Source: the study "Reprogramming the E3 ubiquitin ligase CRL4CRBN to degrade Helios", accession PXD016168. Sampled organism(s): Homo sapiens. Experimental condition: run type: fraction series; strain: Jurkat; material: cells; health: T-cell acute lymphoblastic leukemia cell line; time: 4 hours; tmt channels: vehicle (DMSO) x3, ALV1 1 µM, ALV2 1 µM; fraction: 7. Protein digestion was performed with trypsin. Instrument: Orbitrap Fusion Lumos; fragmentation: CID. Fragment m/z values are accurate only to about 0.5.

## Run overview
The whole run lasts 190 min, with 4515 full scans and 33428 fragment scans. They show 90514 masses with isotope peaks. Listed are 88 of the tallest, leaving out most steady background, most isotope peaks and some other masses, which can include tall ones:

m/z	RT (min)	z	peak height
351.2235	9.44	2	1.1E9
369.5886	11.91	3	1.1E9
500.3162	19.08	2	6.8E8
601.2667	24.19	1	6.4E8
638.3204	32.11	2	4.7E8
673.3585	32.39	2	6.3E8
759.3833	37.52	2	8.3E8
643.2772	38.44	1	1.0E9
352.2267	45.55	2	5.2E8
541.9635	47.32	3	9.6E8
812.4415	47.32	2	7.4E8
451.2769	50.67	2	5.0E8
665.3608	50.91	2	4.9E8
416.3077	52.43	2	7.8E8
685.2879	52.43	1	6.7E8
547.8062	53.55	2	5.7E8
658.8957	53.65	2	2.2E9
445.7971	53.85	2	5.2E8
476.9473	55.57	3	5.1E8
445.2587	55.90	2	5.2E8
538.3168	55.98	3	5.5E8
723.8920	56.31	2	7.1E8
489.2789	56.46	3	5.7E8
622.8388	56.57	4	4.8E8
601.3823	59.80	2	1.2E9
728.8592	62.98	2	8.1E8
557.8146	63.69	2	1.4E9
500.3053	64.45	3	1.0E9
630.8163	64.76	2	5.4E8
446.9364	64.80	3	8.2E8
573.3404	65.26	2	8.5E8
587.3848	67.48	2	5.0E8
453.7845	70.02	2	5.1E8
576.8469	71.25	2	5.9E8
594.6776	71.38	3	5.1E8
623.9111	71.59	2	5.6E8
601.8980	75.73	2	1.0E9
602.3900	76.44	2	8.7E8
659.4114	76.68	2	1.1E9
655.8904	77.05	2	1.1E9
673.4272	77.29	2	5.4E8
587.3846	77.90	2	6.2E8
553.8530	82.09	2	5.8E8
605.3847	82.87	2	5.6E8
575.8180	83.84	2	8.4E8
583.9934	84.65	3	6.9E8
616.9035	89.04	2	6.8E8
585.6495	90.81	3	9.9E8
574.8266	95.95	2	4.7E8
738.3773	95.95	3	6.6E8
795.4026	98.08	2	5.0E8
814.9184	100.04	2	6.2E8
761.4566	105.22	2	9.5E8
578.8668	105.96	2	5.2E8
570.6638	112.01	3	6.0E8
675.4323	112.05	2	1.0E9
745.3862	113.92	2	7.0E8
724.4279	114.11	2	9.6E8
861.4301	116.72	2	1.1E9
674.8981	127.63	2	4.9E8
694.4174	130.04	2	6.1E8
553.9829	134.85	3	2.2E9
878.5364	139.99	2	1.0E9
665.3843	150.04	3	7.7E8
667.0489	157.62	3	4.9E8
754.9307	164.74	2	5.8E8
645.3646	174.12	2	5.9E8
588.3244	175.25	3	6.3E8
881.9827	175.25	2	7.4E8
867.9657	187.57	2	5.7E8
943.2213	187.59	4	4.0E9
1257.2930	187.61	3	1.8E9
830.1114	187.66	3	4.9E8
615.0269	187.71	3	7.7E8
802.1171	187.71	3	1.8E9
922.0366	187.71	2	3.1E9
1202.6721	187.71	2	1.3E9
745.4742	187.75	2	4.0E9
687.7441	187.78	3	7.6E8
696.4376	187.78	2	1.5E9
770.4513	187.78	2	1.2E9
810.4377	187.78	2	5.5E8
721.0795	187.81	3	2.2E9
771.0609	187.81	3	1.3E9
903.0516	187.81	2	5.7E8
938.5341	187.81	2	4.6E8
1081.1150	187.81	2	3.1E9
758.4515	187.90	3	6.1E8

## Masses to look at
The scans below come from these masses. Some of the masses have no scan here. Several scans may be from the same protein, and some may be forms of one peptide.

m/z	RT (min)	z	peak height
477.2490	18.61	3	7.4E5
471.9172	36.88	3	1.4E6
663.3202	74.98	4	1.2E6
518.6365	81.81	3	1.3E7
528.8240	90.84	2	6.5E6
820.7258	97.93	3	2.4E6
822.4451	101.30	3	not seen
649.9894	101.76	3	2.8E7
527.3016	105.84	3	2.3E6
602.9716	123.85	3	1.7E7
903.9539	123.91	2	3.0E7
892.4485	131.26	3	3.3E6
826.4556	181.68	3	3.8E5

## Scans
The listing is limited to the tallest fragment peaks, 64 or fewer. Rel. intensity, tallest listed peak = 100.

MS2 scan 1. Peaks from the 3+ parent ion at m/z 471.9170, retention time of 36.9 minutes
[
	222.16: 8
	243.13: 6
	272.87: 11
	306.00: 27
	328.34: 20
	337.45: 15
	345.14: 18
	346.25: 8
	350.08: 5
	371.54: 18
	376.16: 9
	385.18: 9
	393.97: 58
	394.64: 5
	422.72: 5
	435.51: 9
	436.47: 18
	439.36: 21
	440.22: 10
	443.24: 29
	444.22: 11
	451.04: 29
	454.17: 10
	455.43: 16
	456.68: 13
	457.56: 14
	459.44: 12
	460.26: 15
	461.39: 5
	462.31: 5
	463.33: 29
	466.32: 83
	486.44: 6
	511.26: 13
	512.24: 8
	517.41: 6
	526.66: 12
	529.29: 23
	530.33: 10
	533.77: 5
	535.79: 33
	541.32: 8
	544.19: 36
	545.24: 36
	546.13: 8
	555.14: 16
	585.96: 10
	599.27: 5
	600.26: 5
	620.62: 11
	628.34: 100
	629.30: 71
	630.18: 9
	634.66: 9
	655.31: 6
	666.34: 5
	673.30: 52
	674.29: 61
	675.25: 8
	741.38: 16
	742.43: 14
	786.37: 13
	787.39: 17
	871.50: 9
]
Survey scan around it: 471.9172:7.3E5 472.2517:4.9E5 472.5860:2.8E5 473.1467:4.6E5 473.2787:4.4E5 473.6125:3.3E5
Ranking:
#1 (tmt)-DPSVIETHMR (confidence 99%)
From: Glycoprotein endo-alpha-1,2-mannosidase (MANEA, Q5SRI9)
Fragment annotation:
* 306.00 = y2
* 544.19 = y4
* 673.30 = y5
* 337.45 = y5 2+
* 786.37 = y6
* 393.97 = y6 2+
* 345.14 = b1
* 529.29 = b3
* 628.34 = b4
* 741.38 = b5
* 371.54 = b5 2+
* 620.62 = b9 2+
* 655.31 = y5-H2O
* 511.26 = b3-H2O
* 443.24 = y3 or y7 2+
* 530.33 = b3 iso1

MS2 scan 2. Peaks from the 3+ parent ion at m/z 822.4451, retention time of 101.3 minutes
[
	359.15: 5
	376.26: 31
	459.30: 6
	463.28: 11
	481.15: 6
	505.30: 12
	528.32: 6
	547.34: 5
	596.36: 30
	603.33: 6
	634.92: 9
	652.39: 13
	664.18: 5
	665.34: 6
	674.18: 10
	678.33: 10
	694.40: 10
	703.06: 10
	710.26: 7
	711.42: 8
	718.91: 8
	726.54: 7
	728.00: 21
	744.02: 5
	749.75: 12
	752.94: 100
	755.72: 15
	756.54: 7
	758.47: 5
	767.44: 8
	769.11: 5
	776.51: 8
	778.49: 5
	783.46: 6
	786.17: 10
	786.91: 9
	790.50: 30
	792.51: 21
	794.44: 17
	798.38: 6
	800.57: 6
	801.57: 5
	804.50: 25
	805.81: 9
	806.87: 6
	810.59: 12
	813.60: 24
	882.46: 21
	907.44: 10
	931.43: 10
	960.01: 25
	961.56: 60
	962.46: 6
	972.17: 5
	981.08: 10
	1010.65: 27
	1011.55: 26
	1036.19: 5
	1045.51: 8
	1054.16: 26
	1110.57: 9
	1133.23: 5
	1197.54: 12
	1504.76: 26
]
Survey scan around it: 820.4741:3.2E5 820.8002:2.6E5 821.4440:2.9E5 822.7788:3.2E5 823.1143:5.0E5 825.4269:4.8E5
Ranking:
#1 LSSASTGK(tmt)PPLSVEDDFEK(tmt) (confidence 99%)
From: Zinc finger CCCH domain-containing protein 11A (ZC3H11A, O75152) (or a close relative)
Fragment annotation:
* 376.26 = y1
* 505.30 = y2
* 652.39 = y3
* 767.44 = y4
* 882.46 = y5
* 1110.57 = y7
* 1197.54 = y8
* 1504.76 = y11
* 752.94 = y11 2+
* 931.43 = y12 2+
* 960.01 = y13 2+
* 1010.65 = y14 2+
* 674.18 = y14 3+
* 1054.16 = y15 2+
* 703.06 = y15 3+
* 1133.23 = y17 2+
* 755.72 = y17 3+
* 359.15 = b4
* 547.34 = b6
* 961.56 = b8
* 634.92 = b11 2+
* 678.33 = b12 2+
* 728.00 = b13 2+
* 792.51 = b14 2+
* 907.44 = b16 2+
* 981.08 = b17 2+
* 744.02 = y11-H2O 2+
* 718.91 = b13-H2O 2+
* 783.46 = b14-H2O 2+
* 972.17 = b17-H2O 2+
* 962.46 = b8 iso1

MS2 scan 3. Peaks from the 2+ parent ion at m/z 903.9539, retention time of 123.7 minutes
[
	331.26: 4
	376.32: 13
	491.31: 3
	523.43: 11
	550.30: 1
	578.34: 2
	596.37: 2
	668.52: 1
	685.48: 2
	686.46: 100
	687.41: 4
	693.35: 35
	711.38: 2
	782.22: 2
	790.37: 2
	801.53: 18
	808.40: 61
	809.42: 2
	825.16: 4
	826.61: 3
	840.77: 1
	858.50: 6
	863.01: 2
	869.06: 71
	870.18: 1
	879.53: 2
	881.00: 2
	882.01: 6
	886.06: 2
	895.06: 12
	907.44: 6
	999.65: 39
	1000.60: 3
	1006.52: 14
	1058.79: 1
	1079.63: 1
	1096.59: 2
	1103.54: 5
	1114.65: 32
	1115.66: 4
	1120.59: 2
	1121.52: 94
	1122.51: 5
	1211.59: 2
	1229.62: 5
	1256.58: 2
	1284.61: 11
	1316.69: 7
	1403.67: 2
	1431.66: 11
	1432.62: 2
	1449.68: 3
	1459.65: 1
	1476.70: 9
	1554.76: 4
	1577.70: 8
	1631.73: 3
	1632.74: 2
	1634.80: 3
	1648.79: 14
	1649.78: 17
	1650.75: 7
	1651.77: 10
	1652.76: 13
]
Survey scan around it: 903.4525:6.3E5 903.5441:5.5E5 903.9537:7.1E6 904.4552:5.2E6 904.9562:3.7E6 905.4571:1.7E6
Ranking:
#1 (tmt)-TC(cam)SDDVVDYFK(tmt) (confidence 99%)
From: 28S rRNA (cytosine-C(5))-methyltransferase (NSUN5, Q96P11)
Fragment annotation:
* 376.32 = y1
* 523.43 = y2
* 686.46 = y3
* 801.53 = y4
* 999.65 = y6
* 1114.65 = y7
* 1229.62 = y8
* 1316.69 = y9
* 1476.70 = y10
* 331.26 = b1
* 491.31 = b2
* 578.34 = b3
* 693.35 = b4
* 808.40 = b5
* 907.44 = b6
* 1006.52 = b7
* 1121.52 = b8
* 1284.61 = b9
* 1431.66 = b10
* 1096.59 = y7-H2O
* 790.37 = b5-H2O
* 1103.54 = b8-H2O
* 550.30 = a3
* 895.06 = p-H2O 2+
* 687.41 = y3 iso1
* 809.42 = b5 iso1
* 1000.60 = y6 iso1
* 1115.66 = y7 iso1
* 1122.51 = b8 iso1
* 1432.62 = b10 iso1

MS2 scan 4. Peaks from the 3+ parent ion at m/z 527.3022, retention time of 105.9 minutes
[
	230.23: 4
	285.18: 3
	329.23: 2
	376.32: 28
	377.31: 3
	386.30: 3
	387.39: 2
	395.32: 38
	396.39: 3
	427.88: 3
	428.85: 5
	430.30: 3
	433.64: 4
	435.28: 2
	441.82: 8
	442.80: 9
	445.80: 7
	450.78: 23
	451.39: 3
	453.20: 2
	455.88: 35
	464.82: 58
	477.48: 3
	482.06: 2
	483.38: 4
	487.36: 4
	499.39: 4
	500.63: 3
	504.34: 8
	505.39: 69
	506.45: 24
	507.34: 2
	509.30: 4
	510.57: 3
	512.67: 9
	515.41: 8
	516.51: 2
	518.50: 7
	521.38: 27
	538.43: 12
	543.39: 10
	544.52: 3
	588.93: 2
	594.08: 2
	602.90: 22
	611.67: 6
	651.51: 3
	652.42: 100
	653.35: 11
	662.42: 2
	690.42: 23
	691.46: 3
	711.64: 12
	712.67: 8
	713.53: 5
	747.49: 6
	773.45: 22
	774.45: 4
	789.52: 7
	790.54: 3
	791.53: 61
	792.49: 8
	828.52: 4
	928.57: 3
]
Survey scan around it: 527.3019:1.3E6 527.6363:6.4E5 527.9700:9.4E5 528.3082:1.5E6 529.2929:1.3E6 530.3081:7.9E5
Ranking:
#1 (tmt)-EALFTHFEK(tmt) (confidence 99%)
From: DNA annealing helicase and endonuclease ZRANB3 (ZRANB3, Q5FWF4)
Fragment annotation:
* 376.32 = y1
* 505.39 = y2
* 652.42 = y3
* 789.52 = y4
* 395.32 = y4 2+
* 445.80 = y5 2+
* 430.30 = b2
* 543.39 = b3
* 690.42 = b4
* 791.53 = b5
* 928.57 = b6
* 464.82 = b6 2+
* 538.43 = b7 2+
* 487.36 = y2-H2O
* 773.45 = b5-H2O
* 455.88 = b6-H2O 2+
* 515.41 = a3
* 521.38 = p-H2O 3+
* 377.31 = y1 iso1
* 506.45 = y2 iso1
* 544.52 = b3 iso1
* 653.35 = y3 iso1
* 691.46 = b4 iso1
* 774.45 = b5-H2O iso1
* 790.54 = y4 iso1
* 792.49 = b5 iso1

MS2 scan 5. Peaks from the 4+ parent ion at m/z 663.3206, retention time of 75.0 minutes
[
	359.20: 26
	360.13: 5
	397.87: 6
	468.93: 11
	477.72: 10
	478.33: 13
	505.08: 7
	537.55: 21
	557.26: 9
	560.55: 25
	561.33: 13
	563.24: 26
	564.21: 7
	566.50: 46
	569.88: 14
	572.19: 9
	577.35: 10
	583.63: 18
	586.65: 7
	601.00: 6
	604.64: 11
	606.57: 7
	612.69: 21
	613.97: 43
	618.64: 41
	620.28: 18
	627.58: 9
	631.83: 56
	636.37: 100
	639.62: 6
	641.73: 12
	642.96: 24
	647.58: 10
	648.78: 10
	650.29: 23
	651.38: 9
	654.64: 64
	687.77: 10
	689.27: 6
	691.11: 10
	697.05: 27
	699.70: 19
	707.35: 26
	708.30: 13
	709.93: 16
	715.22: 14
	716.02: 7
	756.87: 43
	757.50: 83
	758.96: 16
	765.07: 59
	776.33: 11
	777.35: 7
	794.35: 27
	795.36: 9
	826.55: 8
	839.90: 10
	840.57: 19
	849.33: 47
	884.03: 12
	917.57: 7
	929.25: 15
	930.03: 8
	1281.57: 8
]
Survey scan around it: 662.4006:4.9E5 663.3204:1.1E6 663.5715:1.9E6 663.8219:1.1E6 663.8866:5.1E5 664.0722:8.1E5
Ranking:
#1 (tmt)-YHEVHYILLDPSC(cam)SGSGM(ox)PSR (confidence 99%)
From: 28S rRNA (cytosine-C(5))-methyltransferase (NSUN5, Q96P11)
Fragment annotation:
* 359.20 = y3
* 563.24 = y5
* 650.29 = y6
* 707.35 = y7
* 794.35 = y8
* 397.87 = y8 2+
* 477.72 = y9 2+
* 569.88 = y11 2+
* 627.58 = y12 2+
* 631.83 = y17 3+
* 642.96 = b8 2+
* 756.87 = b10 2+
* 505.08 = b10 3+
* 537.55 = b11 3+
* 849.33 = b12 2+
* 566.50 = b12 3+
* 929.25 = b13 2+
* 765.07 = b18 3+
* 689.27 = y7-H2O
* 776.33 = y8-H2O
* 839.90 = b12-H2O 2+
* 360.13 = y3 iso1
* 564.21 = y5 iso1
* 651.38 = y6 iso1
* 708.30 = y7 iso1
* 795.36 = y8 iso1

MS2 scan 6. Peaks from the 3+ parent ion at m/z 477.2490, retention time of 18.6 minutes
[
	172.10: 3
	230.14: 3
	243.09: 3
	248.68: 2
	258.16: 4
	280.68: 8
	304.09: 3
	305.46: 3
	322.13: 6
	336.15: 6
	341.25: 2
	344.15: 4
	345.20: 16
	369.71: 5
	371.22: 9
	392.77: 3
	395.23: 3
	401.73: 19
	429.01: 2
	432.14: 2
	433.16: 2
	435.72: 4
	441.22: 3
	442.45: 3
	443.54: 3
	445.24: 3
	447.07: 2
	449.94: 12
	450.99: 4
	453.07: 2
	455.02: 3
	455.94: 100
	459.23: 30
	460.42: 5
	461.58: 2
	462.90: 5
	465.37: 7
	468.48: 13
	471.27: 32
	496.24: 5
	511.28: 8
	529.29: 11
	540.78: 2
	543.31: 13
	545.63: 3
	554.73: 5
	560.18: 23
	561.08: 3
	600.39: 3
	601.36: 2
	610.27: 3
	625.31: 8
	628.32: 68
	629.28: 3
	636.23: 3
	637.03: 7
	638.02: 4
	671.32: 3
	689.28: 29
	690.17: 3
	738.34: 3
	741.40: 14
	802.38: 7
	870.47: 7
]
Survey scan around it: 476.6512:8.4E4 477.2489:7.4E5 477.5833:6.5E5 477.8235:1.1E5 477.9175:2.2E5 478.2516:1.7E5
Against scan 1, the neutral mass is about 16.00 Da heavier. The peaks in common include scan 1's b1, b3, b5 and b5 2+. Shifted by that mass, divided by the ion's charge: scan 1's y2 to 322.13, y4 to 560.18, y5 to 689.28, y6 to 802.38, y6 2+ to 401.73.
Ranking:
#1 (tmt)-DPSVIETHM(ox)R (confidence 99%)
From: Glycoprotein endo-alpha-1,2-mannosidase (MANEA, Q5SRI9)
Fragment annotation:
* 322.13 = y2
* 459.23 = y3
* 560.18 = y4
* 280.68 = y4 2+
* 689.28 = y5
* 802.38 = y6
* 401.73 = y6 2+
* 543.31 = y9 2+
* 345.20 = b1
* 529.29 = b3
* 741.40 = b5
* 371.22 = b5 2+
* 870.47 = b6
* 435.72 = b6 2+
* 554.73 = b8 2+
* 304.09 = y2-H2O
* 441.22 = y3-H2O
* 511.28 = b3-H2O
* 628.32 = b4 or b9 2+
* 471.27 = p-H2O 3+
* 460.42 = y3 iso1
* 561.08 = y4 iso1
* 690.17 = y5 iso1

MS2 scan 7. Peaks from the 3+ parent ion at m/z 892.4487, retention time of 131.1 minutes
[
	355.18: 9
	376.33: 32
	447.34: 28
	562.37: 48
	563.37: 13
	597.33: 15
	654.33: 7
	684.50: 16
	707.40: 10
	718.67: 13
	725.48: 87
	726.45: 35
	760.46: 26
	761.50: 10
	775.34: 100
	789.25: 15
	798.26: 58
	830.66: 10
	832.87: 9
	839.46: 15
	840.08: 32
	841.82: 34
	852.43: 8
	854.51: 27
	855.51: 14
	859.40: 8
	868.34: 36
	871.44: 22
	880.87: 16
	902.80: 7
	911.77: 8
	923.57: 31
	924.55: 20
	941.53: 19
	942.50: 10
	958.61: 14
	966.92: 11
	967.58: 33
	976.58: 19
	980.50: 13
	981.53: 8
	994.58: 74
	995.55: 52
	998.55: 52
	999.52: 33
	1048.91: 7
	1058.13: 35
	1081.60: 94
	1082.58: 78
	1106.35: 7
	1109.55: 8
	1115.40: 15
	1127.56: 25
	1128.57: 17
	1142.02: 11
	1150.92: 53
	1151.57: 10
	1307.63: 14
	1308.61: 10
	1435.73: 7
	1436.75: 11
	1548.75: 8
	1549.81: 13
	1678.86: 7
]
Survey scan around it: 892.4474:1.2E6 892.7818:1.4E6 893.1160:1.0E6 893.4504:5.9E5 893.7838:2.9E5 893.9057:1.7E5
Ranking:
#1 (tmt)-VGTC(cam)LYASPEQLEGSEYDAK(tmt) (confidence 99%)
From: Eukaryotic translation initiation factor 2-alpha kinase 1 (EIF2AK1, Q9BQI3)
Fragment annotation:
* 376.33 = y1
* 447.34 = y2
* 562.37 = y3
* 725.48 = y4
* 854.51 = y5
* 941.53 = y6
* 998.55 = y7
* 1127.56 = y8
* 798.26 = y12 2+
* 841.82 = y13 2+
* 958.61 = y15 2+
* 760.46 = b5
* 923.57 = b6
* 994.58 = b7
* 1081.60 = b8
* 1307.63 = b10
* 654.33 = b10 2+
* 1435.73 = b11
* 718.67 = b11 2+
* 1548.75 = b12
* 775.34 = b12 2+
* 839.46 = b13 2+
* 868.34 = b14 2+
* 911.77 = b15 2+
* 1115.40 = b18 2+
* 1150.92 = b19 2+
* 707.40 = y4-H2O
* 980.50 = y7-H2O
* 1109.55 = y8-H2O
* 830.66 = b13-H2O 2+
* 966.92 = b16-H2O 2+
* 1106.35 = b18-H2O 2+
* 563.37 = y3 iso1
* 726.45 = y4 iso1
* 761.50 = b5 iso1
* 855.51 = y5 iso1
* 924.55 = b6 iso1
* 942.50 = y6 iso1
* 995.55 = b7 iso1
* 999.52 = y7 iso1
* 1082.58 = b8 iso1
* 1128.57 = y8 iso1
* 1308.61 = b10 iso1

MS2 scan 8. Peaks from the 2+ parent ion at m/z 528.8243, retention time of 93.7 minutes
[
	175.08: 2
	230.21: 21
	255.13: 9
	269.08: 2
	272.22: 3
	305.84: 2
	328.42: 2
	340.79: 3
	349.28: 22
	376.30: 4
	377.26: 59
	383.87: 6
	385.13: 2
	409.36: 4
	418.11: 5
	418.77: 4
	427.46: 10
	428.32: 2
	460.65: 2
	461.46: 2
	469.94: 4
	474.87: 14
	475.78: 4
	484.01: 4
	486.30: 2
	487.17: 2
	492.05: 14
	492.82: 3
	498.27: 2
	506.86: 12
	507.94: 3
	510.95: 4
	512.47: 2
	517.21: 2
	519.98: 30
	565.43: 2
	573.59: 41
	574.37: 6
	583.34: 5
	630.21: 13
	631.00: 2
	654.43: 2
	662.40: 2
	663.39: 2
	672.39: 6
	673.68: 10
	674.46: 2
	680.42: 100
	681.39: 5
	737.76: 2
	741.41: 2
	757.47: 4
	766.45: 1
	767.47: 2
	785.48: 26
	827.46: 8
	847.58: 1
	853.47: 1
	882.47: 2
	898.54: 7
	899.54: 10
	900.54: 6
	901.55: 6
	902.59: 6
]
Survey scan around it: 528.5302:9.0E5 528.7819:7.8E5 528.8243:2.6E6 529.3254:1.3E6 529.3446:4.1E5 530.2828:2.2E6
Ranking:
#1 (tmt)-FPPTLPR (confidence 99%)
From: WD repeat and HMG-box DNA-binding protein 1 (WDHD1, O75717)
Fragment annotation:
* 175.08 = y1
* 272.22 = y2
* 385.13 = y3
* 583.34 = y5
* 680.42 = y6
* 340.79 = y6 2+
* 377.26 = b1
* 672.39 = b4
* 785.48 = b5
* 255.13 = y2-NH3
* 767.47 = b5-H2O
* 349.28 = a1
* 757.47 = a5
* 519.98 = p-H2O 2+
* 681.39 = y6 iso1

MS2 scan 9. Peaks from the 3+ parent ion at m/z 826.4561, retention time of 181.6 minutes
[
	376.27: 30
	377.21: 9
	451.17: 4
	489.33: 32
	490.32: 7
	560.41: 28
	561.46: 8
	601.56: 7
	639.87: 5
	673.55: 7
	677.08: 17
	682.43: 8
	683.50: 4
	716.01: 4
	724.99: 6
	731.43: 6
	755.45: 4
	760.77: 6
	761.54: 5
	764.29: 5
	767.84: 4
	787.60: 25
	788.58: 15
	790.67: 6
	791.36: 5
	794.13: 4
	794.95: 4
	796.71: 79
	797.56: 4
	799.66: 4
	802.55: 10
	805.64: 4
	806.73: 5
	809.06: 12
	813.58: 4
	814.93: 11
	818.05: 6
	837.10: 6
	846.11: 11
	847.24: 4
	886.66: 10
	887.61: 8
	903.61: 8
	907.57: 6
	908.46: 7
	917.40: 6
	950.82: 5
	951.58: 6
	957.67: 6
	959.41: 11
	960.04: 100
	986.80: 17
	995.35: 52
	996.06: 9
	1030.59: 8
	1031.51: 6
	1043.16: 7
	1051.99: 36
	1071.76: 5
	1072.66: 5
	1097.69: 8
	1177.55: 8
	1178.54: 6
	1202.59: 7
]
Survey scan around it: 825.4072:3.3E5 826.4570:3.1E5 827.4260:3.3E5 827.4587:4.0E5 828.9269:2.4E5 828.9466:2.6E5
Ranking:
#1 (tmt)-C(cam)VELADLM(ox)TQNAVNLAIK(tmt) (confidence 99%)
From: WD repeat and HMG-box DNA-binding protein 1 (WDHD1, O75717)
Fragment annotation:
* 376.27 = y1
* 560.41 = y3
* 673.55 = y4
* 787.60 = y5
* 886.66 = y6
* 957.67 = y7
* 1071.76 = y8
* 731.43 = b4
* 802.55 = b5
* 1030.59 = b7
* 1177.55 = b8
* 639.87 = b9 2+
* 796.71 = b12 2+
* 846.11 = b13 2+
* 959.41 = b15 2+
* 1051.99 = b17 2+
* 489.33 = b2 or y2
* 995.35 = y16 2+ or b16 2+
* 377.21 = y1 iso1
* 561.46 = y3 iso1
* 788.58 = y5 iso1
* 1031.51 = b7 iso1
* 1178.54 = b8 iso1

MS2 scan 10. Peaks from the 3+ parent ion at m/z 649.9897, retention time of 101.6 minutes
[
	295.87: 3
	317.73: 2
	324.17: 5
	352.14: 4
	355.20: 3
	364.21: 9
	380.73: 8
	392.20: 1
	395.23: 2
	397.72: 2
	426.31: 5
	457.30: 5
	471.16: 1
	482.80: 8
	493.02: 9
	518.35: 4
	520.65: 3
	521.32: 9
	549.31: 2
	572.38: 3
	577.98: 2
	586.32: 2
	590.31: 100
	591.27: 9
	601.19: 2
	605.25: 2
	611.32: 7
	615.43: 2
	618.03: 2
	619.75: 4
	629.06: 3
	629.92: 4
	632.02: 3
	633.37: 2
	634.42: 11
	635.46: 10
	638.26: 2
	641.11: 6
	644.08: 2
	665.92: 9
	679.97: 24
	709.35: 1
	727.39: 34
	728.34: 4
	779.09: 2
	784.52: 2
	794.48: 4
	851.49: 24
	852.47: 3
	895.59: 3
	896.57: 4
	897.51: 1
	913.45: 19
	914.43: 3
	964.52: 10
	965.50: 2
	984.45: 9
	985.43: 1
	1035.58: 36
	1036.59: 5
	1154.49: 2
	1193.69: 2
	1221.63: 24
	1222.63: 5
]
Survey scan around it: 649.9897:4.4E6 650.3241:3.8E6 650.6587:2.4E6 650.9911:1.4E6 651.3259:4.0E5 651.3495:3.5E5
Ranking:
#1 (tmt)-GYAIC(cam)GLAWHPTC(cam)GR (confidence 99%)
From: WD repeat and HMG-box DNA-binding protein 1 (WDHD1, O75717)
Fragment annotation:
* 392.20 = y3
* 590.31 = y5
* 295.87 = y5 2+
* 727.39 = y6
* 364.21 = y6 2+
* 913.45 = y7
* 457.30 = y7 2+
* 984.45 = y8
* 493.02 = y8 2+
* 577.98 = y10 2+
* 521.32 = b3
* 634.42 = b4
* 794.48 = b5
* 851.49 = b6
* 964.52 = b7
* 482.80 = b7 2+
* 1035.58 = b8
* 518.35 = b8 2+
* 1221.63 = b9
* 611.32 = b9 2+
* 679.97 = b10 2+
* 572.38 = y5-H2O
* 591.27 = y5 iso1
* 852.47 = b6 iso1
* 914.43 = y7 iso1
* 965.50 = b7 iso1
* 985.43 = y8 iso1
* 1036.59 = b8 iso1
* 1222.63 = b9 iso1

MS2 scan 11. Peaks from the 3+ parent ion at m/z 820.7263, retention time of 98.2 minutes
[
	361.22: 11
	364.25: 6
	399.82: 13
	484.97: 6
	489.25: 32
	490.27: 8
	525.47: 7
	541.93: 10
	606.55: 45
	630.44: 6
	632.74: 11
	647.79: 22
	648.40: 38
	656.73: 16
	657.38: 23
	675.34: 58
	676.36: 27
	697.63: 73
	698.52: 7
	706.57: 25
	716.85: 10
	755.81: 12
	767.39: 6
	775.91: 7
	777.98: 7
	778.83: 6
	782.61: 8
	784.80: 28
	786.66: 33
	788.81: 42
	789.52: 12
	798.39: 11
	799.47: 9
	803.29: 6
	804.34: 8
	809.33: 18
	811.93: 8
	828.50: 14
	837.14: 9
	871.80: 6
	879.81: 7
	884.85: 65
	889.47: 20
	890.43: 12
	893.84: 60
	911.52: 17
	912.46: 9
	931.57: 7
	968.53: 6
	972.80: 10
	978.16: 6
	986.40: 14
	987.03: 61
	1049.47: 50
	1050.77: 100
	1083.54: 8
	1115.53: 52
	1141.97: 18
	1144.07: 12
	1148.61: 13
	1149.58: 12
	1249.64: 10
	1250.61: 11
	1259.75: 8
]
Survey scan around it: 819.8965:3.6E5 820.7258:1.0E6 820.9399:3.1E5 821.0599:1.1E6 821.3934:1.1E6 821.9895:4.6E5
Ranking:
#1 (tmt)-HC(cam)EAAIGNETVC(cam)TLWQEGR (confidence 60%)
#2 (tmt)-HC(cam)EAALGNETVC(cam)TLWQEGR (confidence 40%)
The sequence fits with Ile and with Leu.
From: Zinc finger CCCH domain-containing protein 11A (ZC3H11A, O75152) (or a close relative)
Fragment annotation, taking the likeliest candidate:
* 361.22 = y3
* 489.25 = y4
* 675.34 = y5
* 889.47 = y7
* 1049.47 = y8
* 525.47 = y8 2+
* 1148.61 = y9
* 1249.64 = y10
* 364.25 = b4 2+
* 798.39 = b5
* 399.82 = b5 2+
* 911.52 = b6
* 968.53 = b7
* 484.97 = b7 2+
* 541.93 = b8 2+
* 606.55 = b9 2+
* 656.73 = b10 2+
* 706.57 = b11 2+
* 786.66 = b12 2+
* 837.14 = b13 2+
* 893.84 = b14 2+
* 986.40 = b15 2+
* 1050.77 = b16 2+
* 647.79 = b10-H2O 2+
* 490.27 = y4 iso1
* 676.36 = y5 iso1
* 890.43 = y7 iso1
* 912.46 = b6 iso1
* 1149.58 = y9 iso1

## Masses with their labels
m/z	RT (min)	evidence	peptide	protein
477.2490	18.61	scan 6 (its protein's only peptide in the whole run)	(tmt)-DPSVIETHM(ox)R	MANEA (rests on one peptide)
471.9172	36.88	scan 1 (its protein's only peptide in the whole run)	(tmt)-DPSVIETHMR	MANEA (rests on one peptide)
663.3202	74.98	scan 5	(tmt)-YHEVHYILLDPSC(cam)SGSGM(ox)PSR	NSUN5
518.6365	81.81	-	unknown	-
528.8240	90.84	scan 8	(tmt)-FPPTLPR	WDHD1
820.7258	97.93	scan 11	(tmt)-HC(cam)EAAIGNETVC(cam)TLWQEGR (I or L uncertain)	ZC3H11A (or a close relative)
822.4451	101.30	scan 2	LSSASTGK(tmt)PPLSVEDDFEK(tmt)	ZC3H11A (or a close relative)
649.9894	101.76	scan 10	(tmt)-GYAIC(cam)GLAWHPTC(cam)GR	WDHD1
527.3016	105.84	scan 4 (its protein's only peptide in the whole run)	(tmt)-EALFTHFEK(tmt)	ZRANB3 (rests on one peptide)
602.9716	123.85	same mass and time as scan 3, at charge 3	(tmt)-TC(cam)SDDVVDYFK(tmt)	NSUN5
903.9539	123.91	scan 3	(tmt)-TC(cam)SDDVVDYFK(tmt)	NSUN5
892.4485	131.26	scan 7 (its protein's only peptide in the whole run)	(tmt)-VGTC(cam)LYASPEQLEGSEYDAK(tmt)	EIF2AK1 (rests on one peptide)
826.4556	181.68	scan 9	(tmt)-C(cam)VELADLM(ox)TQNAVNLAIK(tmt)	WDHD1

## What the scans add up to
- Scans 2 and 11: 2 peptides of Zinc finger CCCH domain-containing protein 11A (ZC3H11A, O75152). These scans cover residues 26-44 and 757-775 of its 810 residues. Each could also come from a close relative.
- Scans 3 and 5: 2 peptides of 28S rRNA (cytosine-C(5))-methyltransferase (NSUN5, Q96P11). These scans cover residues 145-155 and 296-316 of its 429 residues.
- Scans 8, 9 and 10: 3 peptides of WD repeat and HMG-box DNA-binding protein 1 (WDHD1, O75717). These scans cover residues 273-287, 697-703 and 781-798 of its 1129 residues.